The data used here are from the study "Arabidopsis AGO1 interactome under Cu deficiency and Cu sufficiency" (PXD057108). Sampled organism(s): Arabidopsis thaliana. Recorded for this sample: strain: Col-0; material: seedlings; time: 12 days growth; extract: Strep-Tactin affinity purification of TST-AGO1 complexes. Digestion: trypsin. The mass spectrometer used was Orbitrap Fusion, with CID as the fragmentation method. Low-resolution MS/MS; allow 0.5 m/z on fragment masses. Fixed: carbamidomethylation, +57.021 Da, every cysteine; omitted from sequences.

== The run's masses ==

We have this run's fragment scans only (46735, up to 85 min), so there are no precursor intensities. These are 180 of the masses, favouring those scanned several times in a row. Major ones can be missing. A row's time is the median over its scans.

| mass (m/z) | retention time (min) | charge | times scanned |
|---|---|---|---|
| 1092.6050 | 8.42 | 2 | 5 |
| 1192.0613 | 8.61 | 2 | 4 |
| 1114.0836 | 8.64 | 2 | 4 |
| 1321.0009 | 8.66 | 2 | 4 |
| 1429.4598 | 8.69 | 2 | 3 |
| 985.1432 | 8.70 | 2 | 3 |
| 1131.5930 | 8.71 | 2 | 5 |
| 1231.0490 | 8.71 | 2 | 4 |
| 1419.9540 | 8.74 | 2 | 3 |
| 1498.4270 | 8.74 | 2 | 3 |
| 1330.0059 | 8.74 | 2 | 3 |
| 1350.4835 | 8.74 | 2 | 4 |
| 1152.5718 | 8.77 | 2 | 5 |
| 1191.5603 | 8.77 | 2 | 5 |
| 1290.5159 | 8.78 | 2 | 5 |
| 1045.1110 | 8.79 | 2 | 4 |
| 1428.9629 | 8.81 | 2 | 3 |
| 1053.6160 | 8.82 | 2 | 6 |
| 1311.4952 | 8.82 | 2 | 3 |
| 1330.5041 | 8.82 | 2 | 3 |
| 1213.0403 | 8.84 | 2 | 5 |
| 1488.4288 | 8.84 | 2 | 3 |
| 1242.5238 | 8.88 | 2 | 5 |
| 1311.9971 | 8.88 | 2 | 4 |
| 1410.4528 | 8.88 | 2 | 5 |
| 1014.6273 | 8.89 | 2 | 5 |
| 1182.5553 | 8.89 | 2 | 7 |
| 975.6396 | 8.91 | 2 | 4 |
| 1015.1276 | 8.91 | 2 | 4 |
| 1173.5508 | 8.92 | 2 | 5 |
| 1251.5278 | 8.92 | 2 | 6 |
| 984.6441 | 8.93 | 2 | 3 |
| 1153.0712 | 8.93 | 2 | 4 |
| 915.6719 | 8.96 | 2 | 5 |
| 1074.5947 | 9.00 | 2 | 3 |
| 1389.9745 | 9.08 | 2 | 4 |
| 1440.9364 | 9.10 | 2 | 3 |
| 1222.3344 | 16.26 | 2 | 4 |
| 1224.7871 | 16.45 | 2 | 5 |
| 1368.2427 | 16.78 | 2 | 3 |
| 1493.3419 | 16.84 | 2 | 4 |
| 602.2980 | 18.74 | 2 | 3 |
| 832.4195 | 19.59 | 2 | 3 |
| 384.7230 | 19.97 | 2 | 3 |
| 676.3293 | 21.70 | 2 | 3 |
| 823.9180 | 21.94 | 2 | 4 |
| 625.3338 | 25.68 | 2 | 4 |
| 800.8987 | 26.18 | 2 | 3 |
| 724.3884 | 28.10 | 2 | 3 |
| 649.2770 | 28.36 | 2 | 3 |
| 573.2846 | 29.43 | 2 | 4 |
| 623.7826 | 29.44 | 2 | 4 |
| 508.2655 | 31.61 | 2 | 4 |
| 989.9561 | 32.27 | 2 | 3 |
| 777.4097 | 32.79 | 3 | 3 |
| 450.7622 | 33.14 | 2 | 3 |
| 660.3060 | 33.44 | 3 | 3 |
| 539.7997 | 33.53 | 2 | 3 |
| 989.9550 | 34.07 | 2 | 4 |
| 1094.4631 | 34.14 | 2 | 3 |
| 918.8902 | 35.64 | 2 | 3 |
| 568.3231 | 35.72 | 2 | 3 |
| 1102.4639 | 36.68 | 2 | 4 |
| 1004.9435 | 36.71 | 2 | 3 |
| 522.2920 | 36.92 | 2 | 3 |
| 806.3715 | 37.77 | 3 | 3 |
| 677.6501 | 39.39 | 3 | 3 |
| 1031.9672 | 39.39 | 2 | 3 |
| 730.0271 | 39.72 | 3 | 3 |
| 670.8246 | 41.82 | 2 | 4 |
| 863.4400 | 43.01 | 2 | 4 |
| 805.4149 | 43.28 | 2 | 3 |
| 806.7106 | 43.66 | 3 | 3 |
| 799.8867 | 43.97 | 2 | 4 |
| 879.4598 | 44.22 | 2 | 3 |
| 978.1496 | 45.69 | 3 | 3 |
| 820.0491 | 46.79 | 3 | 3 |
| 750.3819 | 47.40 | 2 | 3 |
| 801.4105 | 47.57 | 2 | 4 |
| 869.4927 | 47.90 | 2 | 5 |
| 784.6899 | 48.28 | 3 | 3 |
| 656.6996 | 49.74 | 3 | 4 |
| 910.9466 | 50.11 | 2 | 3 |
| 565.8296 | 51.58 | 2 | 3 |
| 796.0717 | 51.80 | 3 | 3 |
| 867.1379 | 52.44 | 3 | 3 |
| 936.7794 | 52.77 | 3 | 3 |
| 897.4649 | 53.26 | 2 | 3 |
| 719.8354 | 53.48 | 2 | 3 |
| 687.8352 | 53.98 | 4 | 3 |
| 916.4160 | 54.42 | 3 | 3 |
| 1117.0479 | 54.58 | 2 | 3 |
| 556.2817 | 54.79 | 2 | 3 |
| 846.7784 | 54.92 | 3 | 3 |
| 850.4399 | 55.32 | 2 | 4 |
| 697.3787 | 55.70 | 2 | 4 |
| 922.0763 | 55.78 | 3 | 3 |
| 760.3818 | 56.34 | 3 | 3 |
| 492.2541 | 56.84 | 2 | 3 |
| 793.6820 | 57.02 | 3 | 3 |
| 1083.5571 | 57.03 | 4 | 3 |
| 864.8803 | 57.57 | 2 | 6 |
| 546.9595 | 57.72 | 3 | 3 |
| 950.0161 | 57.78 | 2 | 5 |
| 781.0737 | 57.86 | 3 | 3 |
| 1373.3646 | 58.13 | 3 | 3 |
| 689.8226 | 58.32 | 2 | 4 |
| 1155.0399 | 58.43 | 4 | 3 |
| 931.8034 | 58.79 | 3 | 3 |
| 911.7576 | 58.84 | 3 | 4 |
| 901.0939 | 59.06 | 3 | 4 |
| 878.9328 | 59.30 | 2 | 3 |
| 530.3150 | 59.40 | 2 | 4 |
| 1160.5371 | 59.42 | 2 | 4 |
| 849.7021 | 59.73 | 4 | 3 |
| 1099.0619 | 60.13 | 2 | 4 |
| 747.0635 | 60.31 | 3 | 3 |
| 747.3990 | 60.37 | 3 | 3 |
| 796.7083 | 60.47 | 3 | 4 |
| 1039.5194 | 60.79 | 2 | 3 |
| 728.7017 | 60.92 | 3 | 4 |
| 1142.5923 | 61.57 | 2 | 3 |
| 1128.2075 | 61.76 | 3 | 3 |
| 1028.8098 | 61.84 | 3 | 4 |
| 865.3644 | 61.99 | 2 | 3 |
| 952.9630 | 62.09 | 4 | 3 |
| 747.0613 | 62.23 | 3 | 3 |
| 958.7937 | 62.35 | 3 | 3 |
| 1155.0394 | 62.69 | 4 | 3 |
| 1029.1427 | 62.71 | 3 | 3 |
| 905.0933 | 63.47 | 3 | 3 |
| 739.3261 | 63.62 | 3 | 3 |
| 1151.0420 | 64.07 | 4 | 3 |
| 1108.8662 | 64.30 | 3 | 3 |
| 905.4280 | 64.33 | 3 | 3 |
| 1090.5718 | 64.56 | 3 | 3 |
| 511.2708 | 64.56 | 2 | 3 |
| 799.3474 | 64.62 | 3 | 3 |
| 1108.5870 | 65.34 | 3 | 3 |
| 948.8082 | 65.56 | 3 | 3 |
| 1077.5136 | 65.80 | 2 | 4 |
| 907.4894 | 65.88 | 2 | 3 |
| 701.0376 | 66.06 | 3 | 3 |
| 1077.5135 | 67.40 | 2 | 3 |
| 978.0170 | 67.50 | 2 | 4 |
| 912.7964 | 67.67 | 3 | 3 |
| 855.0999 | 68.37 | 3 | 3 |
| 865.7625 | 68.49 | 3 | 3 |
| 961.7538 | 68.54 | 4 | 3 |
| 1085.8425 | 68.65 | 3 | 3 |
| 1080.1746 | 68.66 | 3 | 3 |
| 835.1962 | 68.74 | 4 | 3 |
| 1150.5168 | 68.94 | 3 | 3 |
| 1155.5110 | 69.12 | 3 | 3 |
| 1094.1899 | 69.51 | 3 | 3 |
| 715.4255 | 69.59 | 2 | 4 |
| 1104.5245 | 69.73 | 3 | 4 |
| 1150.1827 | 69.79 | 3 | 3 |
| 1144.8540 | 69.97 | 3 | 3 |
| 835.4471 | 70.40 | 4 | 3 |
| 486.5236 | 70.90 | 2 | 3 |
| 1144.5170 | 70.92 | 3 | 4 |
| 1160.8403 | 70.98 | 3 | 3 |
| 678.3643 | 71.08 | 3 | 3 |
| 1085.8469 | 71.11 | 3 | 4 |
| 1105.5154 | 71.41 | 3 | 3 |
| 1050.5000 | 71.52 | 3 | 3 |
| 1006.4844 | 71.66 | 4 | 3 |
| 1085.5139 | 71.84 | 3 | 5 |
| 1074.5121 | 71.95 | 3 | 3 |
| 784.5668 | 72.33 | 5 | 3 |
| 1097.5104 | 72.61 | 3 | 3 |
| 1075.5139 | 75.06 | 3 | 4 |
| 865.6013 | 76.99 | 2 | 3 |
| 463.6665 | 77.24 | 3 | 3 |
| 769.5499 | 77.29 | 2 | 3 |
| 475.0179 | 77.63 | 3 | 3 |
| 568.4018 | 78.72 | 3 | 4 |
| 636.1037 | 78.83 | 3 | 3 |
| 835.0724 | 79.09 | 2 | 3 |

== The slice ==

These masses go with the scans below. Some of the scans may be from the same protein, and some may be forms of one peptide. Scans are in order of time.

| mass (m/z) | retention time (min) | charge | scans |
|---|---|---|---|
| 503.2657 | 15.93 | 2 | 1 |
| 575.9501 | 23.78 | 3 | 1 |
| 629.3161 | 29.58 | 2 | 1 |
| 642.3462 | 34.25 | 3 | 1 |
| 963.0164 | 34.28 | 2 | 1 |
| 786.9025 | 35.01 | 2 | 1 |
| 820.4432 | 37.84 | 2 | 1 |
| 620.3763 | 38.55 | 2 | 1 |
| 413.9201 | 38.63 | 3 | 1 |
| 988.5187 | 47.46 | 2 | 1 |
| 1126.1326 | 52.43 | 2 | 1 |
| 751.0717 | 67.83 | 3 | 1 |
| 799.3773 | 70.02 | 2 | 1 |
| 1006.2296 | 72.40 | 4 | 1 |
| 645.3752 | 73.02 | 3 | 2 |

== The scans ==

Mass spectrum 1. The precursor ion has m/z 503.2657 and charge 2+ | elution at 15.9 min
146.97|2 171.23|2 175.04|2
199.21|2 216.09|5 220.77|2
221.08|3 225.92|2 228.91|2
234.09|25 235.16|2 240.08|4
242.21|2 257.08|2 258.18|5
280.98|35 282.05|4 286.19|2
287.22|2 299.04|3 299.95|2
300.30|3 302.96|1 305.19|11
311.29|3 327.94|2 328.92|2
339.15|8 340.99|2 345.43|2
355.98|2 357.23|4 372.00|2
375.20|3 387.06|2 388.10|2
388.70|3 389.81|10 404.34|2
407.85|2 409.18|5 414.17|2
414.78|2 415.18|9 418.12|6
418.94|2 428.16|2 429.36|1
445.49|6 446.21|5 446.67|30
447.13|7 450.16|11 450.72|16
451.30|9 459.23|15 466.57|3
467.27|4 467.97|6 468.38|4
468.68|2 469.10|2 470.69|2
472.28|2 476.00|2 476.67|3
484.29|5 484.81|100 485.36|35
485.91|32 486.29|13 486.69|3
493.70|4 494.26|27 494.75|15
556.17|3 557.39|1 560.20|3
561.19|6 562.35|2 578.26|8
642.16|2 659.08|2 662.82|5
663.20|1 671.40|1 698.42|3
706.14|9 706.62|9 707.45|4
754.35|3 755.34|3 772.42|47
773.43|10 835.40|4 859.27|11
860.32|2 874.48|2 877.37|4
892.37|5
Best candidate: LGEKQSESK (prob. 99%)
Protein: ATP synthase subunit beta-1, mitochondrial (At5g08670, P83483) (or a close relative)
Fragment matches: b7+ = 772.42 | y8++ = 446.67 | p-H2O++ = 494.26 | y2+ = 234.09 | y4+ = 450.16 | b8+ = 859.27 | b7+ iso1 = 773.43 | y6+ = 706.14 | y5+ = 578.26 | y5-NH3+ = 561.19 | y8+ = 892.37 | y2-H2O+ = 216.09 | y7+ = 835.40 | b7-H2O+ = 754.35 | y5-H2O+ = 560.20 | b5+ = 556.17 | b8+ iso1 = 860.32 | y5-NH3+ iso1 = 562.35

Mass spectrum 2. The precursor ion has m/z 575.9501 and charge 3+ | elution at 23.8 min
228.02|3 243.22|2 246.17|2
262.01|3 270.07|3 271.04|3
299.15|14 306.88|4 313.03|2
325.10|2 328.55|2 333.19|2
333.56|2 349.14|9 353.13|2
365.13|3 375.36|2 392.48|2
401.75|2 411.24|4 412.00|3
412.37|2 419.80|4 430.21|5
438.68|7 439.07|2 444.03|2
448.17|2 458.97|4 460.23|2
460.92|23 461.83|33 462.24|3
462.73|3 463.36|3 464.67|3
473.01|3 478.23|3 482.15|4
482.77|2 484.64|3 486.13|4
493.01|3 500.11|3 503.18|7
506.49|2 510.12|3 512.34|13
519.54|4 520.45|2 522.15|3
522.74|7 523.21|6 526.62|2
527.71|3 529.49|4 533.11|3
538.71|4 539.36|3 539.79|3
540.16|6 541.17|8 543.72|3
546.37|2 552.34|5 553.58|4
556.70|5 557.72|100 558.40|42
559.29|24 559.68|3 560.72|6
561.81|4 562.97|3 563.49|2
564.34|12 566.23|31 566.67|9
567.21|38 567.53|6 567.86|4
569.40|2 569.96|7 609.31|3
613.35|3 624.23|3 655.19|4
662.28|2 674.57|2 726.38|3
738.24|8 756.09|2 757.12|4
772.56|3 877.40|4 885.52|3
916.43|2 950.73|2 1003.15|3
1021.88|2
Best candidate: GRPEAGSFNSNGGGYKK (prob. 90%)
Protein: Zinc finger CCCH domain-containing protein 36 (At3g12130, Q9C7C3)
Fragment matches: y5+ = 552.34 | y6+ = 609.31 | b9+ = 916.43

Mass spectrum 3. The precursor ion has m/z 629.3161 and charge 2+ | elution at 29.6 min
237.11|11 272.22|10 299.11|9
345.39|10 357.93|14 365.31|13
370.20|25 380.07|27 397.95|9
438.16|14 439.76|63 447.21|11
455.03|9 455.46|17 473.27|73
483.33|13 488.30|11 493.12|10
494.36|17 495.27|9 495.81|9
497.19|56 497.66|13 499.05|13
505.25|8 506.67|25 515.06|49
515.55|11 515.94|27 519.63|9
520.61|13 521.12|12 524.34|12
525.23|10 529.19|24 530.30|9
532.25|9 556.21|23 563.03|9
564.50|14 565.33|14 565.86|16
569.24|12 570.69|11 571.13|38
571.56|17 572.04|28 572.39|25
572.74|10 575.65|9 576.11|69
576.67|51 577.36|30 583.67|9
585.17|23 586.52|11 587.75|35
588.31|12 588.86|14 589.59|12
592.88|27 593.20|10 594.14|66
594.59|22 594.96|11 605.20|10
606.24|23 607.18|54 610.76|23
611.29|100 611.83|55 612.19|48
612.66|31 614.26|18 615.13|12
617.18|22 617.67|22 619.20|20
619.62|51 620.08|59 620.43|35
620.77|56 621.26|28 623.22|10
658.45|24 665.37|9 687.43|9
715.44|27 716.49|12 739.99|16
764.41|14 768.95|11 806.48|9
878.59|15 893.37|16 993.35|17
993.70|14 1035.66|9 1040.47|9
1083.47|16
Best candidate: TYDYGGKGAIGR (prob. 99%)
Protein: ATP synthase subunit beta-1, mitochondrial (At5g08670, P83483) (or a close relative)
Fragment matches: y5+ = 473.27 | y9++ = 439.76 | p-H2O++ = 620.08 | y10++ = 497.19 | y8+ = 715.44 | b3+ = 380.07 | y7+ = 658.45 | y10+ = 993.35 | b11+ = 1083.47 | y9+ = 878.59 | y8+ iso1 = 716.49 | a2+ = 237.11 | y3+ = 345.39

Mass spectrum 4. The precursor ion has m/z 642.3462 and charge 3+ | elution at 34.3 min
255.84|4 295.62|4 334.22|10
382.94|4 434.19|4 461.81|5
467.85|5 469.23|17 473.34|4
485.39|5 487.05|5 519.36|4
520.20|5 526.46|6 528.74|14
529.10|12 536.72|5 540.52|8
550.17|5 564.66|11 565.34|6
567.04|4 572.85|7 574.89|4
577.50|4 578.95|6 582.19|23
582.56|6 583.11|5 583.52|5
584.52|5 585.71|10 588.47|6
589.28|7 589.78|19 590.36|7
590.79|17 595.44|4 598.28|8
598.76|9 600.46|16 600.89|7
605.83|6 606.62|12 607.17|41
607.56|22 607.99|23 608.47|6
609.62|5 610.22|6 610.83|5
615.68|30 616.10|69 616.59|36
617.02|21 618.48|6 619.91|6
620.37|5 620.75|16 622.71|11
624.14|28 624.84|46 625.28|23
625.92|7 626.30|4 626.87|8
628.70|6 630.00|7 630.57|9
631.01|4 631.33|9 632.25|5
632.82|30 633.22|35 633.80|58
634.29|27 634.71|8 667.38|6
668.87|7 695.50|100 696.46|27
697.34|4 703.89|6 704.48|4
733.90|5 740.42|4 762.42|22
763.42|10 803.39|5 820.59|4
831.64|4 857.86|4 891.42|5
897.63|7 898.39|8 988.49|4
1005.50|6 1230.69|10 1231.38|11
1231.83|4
Best candidate: ARIQLIPQNEGDASKER (prob. 99%)
Protein: KH domain-containing protein (At1g33680, Q0WLY0)
Fragment matches: b6+ = 695.50 | y11++ = 616.10 | b6+ iso1 = 696.46 | b10++ or b5+ = 582.19 | y7+ = 762.42 | b4+ = 469.23 | y14+++ = 529.10 | y7+ iso1 = 763.42 | y11+ = 1230.69 | y5+ = 590.36 | y9+ = 1005.50 | y8+ = 891.42 | y4+ = 519.36

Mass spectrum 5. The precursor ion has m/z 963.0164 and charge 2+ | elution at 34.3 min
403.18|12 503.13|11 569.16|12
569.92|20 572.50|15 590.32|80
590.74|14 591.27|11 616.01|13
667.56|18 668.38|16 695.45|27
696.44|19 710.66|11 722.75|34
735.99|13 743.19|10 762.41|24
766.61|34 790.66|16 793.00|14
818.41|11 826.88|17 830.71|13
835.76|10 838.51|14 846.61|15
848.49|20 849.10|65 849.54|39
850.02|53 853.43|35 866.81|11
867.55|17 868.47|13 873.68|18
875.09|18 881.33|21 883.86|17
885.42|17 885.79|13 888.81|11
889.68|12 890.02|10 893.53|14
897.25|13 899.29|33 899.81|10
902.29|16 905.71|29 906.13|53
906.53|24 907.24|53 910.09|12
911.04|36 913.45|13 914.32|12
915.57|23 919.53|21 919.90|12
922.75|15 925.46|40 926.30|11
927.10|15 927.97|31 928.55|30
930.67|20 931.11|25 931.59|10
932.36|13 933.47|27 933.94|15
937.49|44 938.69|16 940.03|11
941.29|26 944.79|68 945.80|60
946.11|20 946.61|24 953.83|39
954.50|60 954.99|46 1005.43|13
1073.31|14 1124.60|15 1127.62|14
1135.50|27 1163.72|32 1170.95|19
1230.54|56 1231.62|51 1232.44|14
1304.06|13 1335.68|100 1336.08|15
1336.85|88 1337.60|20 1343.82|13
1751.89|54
The same neutral mass as scan 4, in a different charge state and at about the same time. The peaks in common include scan 4's b6+, y5+, y7+, y9+, y11+ and y11++.
Best candidate: ARIQLIPQNEGDASKER (prob. 95%)
Protein: KH domain-containing protein (At1g33680, Q0WLY0)
Fragment matches: b12+ = 1335.68 | y5+ = 590.32 | y11+ = 1230.54 | y11+ iso1 = 1231.62 | p-NH3++ = 954.99 | y15++ = 849.54 | p-H2O++ = 953.83 | b10+ = 1163.72 | y16++ = 927.97 | b6+ = 695.45 | y7+ = 762.41 | a6+ = 667.56 | y14++ = 793.00 | y12+ = 1343.82 | y9+ = 1005.43 | y11++ = 616.01

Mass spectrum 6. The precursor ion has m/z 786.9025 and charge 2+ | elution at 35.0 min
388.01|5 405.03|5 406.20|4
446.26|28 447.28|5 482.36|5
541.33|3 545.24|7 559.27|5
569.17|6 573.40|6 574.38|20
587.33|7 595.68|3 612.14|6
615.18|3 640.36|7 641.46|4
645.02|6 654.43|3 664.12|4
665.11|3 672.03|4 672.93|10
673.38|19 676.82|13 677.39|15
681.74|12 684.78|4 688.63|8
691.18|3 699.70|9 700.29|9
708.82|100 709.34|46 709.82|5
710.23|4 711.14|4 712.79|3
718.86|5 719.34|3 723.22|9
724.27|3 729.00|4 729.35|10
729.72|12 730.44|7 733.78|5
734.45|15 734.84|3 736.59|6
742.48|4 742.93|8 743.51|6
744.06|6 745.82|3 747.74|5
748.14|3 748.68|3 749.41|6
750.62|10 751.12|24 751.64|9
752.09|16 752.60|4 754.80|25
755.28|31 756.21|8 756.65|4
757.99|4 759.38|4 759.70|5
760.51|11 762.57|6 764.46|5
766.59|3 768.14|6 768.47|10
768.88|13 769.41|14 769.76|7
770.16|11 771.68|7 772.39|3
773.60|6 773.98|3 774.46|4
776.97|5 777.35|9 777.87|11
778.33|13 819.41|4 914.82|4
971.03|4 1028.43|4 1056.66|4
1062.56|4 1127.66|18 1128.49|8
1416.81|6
Best candidate: GVPEQM[+15.9949]EIKVPSDK (prob. 99%)
Protein: KH domain-containing protein (At1g33680, Q0WLY0)
Fragment matches: y12++ = 708.82 | y4+ = 446.26 | y6+ = 673.38 | b10+ = 1127.66 | b7-H2O+ or y7-NH3+ = 769.41 | p-H2O++ = 777.87 | y7-H2O+ = 768.47 | b10+ iso1 = 1128.49 | y5+ = 545.24 | b6-H2O+ = 640.36 | y12+ = 1416.81 | y4+ iso1 = 447.28 | b9+ = 1028.43 | y9+ = 1062.56

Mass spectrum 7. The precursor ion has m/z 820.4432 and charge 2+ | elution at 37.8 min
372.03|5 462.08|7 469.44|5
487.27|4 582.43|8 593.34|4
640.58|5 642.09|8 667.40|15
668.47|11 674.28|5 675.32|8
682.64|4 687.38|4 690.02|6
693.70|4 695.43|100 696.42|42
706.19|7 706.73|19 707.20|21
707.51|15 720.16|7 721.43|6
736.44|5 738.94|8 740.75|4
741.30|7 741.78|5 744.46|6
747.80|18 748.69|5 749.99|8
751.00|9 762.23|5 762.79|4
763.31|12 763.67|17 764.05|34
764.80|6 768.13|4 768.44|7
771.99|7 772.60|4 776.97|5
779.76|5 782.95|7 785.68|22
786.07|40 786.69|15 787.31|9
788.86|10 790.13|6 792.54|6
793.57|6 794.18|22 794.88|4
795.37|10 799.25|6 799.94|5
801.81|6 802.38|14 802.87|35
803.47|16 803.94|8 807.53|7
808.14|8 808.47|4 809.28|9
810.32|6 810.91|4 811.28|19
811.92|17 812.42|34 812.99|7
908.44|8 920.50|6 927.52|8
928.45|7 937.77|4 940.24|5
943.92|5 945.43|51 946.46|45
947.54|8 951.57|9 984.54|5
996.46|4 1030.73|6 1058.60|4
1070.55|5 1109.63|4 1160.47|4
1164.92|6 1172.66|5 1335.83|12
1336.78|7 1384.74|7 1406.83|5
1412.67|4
Against scan 4, the neutral mass is about 285.14 Da lighter. Shared peaks include scan 4's b4+ and b6+. Moved by the same mass: scan 4's y11+ to 945.43 (y9+ here).
Best candidate: ARIQLIPQNEGDASK (prob. 99%)
Protein: KH domain-containing protein (At1g33680, Q0WLY0)
Fragment matches: b6+ = 695.43 | y9+ = 945.43 | b6+ iso1 = 696.42 | p-NH3++ = 812.42 | y13++ = 707.20 | p-H2O++ = 811.28 | a6+ = 667.40 | b12+ = 1335.83 | b5+ = 582.43 | y9-H2O+ = 927.52 | b12+ iso1 = 1336.78 | b7+ = 792.54 | b8+ = 920.50 | b13+ = 1406.83 | b4+ = 469.44 | y10+ = 1058.60 | y13+ = 1412.67

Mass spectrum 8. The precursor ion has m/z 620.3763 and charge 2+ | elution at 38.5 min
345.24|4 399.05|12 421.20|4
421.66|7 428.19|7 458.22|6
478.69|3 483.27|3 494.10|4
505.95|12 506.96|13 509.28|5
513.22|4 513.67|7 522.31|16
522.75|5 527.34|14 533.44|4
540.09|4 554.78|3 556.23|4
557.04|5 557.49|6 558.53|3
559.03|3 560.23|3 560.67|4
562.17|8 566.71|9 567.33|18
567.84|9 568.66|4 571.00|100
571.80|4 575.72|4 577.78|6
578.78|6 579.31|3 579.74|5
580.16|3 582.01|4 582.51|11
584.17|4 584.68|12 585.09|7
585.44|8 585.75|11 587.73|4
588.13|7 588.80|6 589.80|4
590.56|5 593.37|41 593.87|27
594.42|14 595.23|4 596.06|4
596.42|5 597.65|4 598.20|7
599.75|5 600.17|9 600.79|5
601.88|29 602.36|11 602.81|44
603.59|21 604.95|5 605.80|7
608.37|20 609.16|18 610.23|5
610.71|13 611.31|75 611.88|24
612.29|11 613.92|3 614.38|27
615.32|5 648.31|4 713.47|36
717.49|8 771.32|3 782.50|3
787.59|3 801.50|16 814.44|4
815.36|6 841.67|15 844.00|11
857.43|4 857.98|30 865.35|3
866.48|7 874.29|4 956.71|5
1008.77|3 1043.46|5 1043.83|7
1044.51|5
Best candidate: VPSDKVGVIIGR (prob. 99%)
Protein: KH domain-containing protein (At1g33680, Q0WLY0)
Fragment matches: y11++ = 571.00 | p-H2O++ = 611.31 | y7+ = 713.47 | y6+ = 614.38 | b6-H2O+ = 608.37 | y10++ = 522.31 | y8+ = 841.67 | b5+ = 527.34 | b4+ = 399.05 | y4+ = 458.22 | y5+ = 557.49 | y6+ iso1 = 615.32 | b5-H2O+ = 509.28 | y3+ = 345.24 | b8+ = 782.50

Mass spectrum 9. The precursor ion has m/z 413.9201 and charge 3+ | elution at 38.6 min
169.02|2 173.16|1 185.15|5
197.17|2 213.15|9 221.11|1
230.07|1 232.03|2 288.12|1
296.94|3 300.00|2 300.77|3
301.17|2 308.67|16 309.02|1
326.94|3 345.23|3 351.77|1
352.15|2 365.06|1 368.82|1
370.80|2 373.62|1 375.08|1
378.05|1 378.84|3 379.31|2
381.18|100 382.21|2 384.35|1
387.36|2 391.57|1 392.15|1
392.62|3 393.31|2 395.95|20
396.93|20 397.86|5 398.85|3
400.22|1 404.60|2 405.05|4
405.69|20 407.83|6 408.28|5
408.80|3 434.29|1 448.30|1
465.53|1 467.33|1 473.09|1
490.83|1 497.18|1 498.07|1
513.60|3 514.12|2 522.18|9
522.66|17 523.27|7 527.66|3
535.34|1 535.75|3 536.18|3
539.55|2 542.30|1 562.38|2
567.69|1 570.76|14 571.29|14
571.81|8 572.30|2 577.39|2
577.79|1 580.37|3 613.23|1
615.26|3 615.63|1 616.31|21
The same neutral mass as scan 8, at another charge and at about the same time. The peaks in common include that scan's y3+, y10++ and y11++.
Best candidate: VPSDKVGVIIGR (prob. 95%)
Protein: KH domain-containing protein (At1g33680, Q0WLY0)
Fragment matches: y11+++ or b4-H2O+ = 381.18 | y10++ = 522.66 | y11++ = 570.76 | y3+ = 345.23

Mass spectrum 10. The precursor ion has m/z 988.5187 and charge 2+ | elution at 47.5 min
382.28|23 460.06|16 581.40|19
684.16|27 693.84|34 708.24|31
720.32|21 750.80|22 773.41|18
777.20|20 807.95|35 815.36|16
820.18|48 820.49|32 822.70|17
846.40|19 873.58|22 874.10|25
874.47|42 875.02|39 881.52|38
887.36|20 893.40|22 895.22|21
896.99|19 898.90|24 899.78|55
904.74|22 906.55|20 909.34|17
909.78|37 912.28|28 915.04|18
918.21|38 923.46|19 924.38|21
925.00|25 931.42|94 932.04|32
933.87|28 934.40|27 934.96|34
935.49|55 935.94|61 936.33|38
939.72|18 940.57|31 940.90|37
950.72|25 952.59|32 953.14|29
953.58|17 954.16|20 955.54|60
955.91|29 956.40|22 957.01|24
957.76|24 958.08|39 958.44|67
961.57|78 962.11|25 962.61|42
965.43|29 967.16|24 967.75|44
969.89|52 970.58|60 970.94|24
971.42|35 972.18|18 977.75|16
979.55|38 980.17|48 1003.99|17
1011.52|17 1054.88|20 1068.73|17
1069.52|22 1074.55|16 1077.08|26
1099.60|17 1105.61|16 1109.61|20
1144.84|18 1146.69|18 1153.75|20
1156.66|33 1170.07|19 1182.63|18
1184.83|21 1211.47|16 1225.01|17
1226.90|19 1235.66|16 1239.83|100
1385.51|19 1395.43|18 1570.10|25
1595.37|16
Best candidate: NFTLNFGPQHPAAHGVLR (prob. 90%)
Protein: NADH dehydrogenase [ubiquinone] iron-sulfur protein 2 (NAD7, P93306)
Fragment matches: y12+ = 1239.83 | y17++ = 931.42 | b8-NH3+ = 874.47 | p-H2O++ = 979.55 | y13++ = 693.84 | b10+ = 1156.66 | y8+ = 820.49 | b6-NH3+ = 720.32 | y5+ = 581.40 | y11+ = 1182.63 | b11-H2O+ = 1235.66

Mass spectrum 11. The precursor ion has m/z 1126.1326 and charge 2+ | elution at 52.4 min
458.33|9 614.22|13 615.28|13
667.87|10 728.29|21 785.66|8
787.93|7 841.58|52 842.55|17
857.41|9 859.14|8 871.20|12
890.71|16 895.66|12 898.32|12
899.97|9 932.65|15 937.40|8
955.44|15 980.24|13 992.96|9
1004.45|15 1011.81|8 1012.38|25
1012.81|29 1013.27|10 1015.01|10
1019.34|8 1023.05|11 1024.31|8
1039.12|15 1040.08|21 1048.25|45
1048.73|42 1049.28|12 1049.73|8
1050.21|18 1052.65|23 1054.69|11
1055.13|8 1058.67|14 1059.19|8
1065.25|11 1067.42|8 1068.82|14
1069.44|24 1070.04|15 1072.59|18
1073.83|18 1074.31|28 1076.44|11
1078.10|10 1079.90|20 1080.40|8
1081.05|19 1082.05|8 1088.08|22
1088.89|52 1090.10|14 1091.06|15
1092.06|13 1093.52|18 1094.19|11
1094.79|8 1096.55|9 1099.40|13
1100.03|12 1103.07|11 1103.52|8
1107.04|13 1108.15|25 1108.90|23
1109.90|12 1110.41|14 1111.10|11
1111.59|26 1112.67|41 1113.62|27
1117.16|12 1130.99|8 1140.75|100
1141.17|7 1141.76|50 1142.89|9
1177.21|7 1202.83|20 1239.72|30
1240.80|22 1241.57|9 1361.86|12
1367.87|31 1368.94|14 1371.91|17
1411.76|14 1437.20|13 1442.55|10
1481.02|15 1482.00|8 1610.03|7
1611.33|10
Best candidate: GVPEQMEIKVPSDKVGVIIGR (prob. 99%)
Protein: KH domain-containing protein (At1g33680, Q0WLY0)
Fragment matches: y11+ = 1140.75 | y8+ = 841.58 | y19++ = 1048.25 | y13+ = 1367.87 | y12+ = 1239.72 | b10+ = 1111.59 | y12+ iso1 = 1240.80 | b10-H2O+ = 1093.52 | y8+ iso1 = 842.55 | y14+ = 1481.02 | y13+ iso1 = 1368.94 | a6+ or y6+ = 614.22 | y16++ = 871.20 | p-H2O++ = 1117.16 | y4+ = 458.33 | y14+ iso1 = 1482.00 | y15+ = 1610.03

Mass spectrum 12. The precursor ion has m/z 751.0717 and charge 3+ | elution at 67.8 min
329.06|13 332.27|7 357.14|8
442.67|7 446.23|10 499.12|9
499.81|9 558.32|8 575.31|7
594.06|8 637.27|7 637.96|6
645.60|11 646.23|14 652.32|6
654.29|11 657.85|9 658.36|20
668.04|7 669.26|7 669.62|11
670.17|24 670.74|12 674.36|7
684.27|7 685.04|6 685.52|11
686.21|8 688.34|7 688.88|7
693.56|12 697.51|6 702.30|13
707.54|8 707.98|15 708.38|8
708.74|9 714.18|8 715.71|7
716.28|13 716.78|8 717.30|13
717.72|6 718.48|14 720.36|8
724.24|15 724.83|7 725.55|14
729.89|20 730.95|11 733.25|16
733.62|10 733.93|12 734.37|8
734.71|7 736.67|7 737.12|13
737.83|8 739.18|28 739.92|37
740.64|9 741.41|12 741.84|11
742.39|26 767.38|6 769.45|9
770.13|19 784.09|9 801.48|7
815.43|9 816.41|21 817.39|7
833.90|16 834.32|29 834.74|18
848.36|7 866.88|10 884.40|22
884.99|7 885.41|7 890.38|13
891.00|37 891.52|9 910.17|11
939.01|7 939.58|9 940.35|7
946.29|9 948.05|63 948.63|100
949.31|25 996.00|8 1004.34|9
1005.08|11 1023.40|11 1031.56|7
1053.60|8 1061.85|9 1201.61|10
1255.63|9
Best candidate: [+42.0106]-SNIDIEGILKELPNDGRTPK (prob. 99%)
Protein: Pyruvate kinase (At5g63680, Q0WN17)
Fragment matches: y17++ = 948.05 | y16++ = 891.00 | y15++ = 834.32 | b18+++ or y18+++ = 670.17 | y8+ or b8+ = 884.40 | b13++ = 733.25 | y14++ or y7-H2O+ = 769.45 | y19++ = 1061.85 | y5+ = 558.32 | b3+ = 357.14 | b6+ = 714.18

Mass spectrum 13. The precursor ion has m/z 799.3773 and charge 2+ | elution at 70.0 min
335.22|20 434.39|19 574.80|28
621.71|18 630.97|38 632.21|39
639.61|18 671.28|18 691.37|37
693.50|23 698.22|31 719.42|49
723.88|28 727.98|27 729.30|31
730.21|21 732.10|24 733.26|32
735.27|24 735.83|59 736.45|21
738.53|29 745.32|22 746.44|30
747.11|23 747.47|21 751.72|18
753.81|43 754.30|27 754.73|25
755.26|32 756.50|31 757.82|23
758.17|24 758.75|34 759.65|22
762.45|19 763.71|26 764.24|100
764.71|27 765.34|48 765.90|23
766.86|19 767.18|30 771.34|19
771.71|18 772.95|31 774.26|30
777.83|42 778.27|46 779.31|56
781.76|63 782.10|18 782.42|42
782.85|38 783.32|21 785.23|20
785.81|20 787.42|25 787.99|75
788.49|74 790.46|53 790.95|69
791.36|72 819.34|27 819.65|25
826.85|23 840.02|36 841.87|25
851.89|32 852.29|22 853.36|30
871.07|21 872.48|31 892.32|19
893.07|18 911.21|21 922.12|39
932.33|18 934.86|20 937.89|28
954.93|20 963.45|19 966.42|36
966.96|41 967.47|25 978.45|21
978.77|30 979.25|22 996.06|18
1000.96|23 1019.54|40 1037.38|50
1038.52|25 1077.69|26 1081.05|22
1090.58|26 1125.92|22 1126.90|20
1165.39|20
Best candidate: GDLFQAFQNELCR (prob. 90%)
Protein: hypothetical protein (AT9943_LOCUS23266, A0A7G2FN69)
Fragment matches: b7+ = 779.31 | p-H2O++ = 790.46 | y8+ = 1037.38 | b6+ = 632.21 | y5+ = 691.37 | y7+ = 966.42 | y6+ = 819.34 | y8+ iso1 = 1038.52 | y2+ = 335.22 | y9+ = 1165.39

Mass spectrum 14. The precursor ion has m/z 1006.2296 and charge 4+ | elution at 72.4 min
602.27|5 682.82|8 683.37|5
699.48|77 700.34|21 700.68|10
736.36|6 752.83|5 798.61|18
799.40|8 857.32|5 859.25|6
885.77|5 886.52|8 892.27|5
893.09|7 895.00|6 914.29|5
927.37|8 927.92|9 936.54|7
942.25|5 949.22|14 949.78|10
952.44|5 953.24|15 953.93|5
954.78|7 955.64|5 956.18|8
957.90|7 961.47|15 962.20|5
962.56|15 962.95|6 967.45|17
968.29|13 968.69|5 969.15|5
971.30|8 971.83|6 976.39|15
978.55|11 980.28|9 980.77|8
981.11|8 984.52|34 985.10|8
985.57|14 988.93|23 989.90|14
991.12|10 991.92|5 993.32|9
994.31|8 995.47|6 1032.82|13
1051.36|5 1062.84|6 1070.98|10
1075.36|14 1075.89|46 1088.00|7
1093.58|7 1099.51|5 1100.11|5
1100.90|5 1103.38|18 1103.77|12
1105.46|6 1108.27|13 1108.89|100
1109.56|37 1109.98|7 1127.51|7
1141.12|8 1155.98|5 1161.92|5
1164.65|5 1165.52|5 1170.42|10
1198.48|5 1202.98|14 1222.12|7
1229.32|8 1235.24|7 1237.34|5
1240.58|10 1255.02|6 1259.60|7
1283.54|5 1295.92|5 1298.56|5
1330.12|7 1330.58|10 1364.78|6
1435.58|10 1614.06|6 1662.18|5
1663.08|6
Best candidate: no peptide assigned

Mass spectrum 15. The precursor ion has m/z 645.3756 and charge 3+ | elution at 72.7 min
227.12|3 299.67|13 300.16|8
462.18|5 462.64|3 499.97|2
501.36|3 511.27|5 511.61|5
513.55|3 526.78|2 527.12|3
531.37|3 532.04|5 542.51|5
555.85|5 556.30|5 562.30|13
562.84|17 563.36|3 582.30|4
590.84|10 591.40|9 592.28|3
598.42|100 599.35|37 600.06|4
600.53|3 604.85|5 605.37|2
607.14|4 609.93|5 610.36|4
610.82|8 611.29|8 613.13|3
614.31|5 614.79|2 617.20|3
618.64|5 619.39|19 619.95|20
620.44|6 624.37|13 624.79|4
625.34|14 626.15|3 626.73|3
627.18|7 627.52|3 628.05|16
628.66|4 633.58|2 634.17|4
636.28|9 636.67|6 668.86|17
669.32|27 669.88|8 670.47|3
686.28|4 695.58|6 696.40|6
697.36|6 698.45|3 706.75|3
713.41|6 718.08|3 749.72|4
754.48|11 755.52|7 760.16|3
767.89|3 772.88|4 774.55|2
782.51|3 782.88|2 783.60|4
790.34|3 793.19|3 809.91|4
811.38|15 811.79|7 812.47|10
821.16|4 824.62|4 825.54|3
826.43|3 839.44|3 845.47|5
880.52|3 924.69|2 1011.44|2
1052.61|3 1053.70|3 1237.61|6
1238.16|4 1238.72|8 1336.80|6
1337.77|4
Best candidate: LINAVIAEVEAGGVPALAAR (prob. 99%)
Protein: KH domain-containing protein (At1g33680, Q0WLY0)
Fragment matches: y6+ = 598.42 | y6+ iso1 = 599.35 | b14++ = 669.32 | b13++ = 619.39 | y9+ = 811.38 | b11++ = 562.30 | b6+ = 624.37 | y6++ = 299.67 | y8+ = 754.48 | b12++ = 590.84 | b14+ = 1336.80 | b13+ = 1237.61 | b7+ = 695.58 | y12++ = 555.85 | b5+ = 511.27 | b14+ iso1 = 1337.77 | b8+ = 824.62 | b2+ = 227.12 | b10+ = 1052.61 | y5+ = 501.36 | y11+ = 1011.44

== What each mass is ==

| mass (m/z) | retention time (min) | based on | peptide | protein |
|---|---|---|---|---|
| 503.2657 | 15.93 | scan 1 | LGEKQSESK | At5g08670 (or a close relative) |
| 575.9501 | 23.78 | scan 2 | GRPEAGSFNSNGGGYKK | At3g12130 |
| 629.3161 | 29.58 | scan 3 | TYDYGGKGAIGR | At5g08670 (or a close relative) |
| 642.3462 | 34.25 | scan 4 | ARIQLIPQNEGDASKER | KH domain-containing protein (Q0WLY0) |
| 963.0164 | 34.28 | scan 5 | ARIQLIPQNEGDASKER | KH domain-containing protein (Q0WLY0) |
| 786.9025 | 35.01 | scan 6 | GVPEQM[+15.9949]EIKVPSDK | KH domain-containing protein (Q0WLY0) |
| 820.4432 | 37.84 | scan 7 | ARIQLIPQNEGDASK | KH domain-containing protein (Q0WLY0) |
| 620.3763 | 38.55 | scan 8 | VPSDKVGVIIGR | KH domain-containing protein (Q0WLY0) |
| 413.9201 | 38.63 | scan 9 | VPSDKVGVIIGR | KH domain-containing protein (Q0WLY0) |
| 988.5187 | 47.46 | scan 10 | NFTLNFGPQHPAAHGVLR | NAD7 |
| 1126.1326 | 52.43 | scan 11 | GVPEQMEIKVPSDKVGVIIGR | KH domain-containing protein (Q0WLY0) |
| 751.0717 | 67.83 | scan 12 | [+42.0106]-SNIDIEGILKELPNDGRTPK | Pyruvate kinase (Q0WN17) |
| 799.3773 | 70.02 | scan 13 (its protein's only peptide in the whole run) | GDLFQAFQNELCR | hypothetical protein (A0A7G2FN69) (rests on one peptide) |
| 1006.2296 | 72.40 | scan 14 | unknown | - |
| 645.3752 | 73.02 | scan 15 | LINAVIAEVEAGGVPALAAR | KH domain-containing protein (Q0WLY0) |

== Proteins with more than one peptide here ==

- Scans 1 and 3: 2 peptides of ATP synthase subunit beta-1, mitochondrial (At5g08670, P83483). These scans cover residues 74-85 and 283-291 of its 556 residues. Each could also come from a close relative.
- Scans 4, 5, 6, 7, 8, 9, 11 and 15: 6 peptides of KH domain-containing protein (At1g33680, Q0WLY0). These scans cover residues 297-337 and 351-367 of its 763 residues.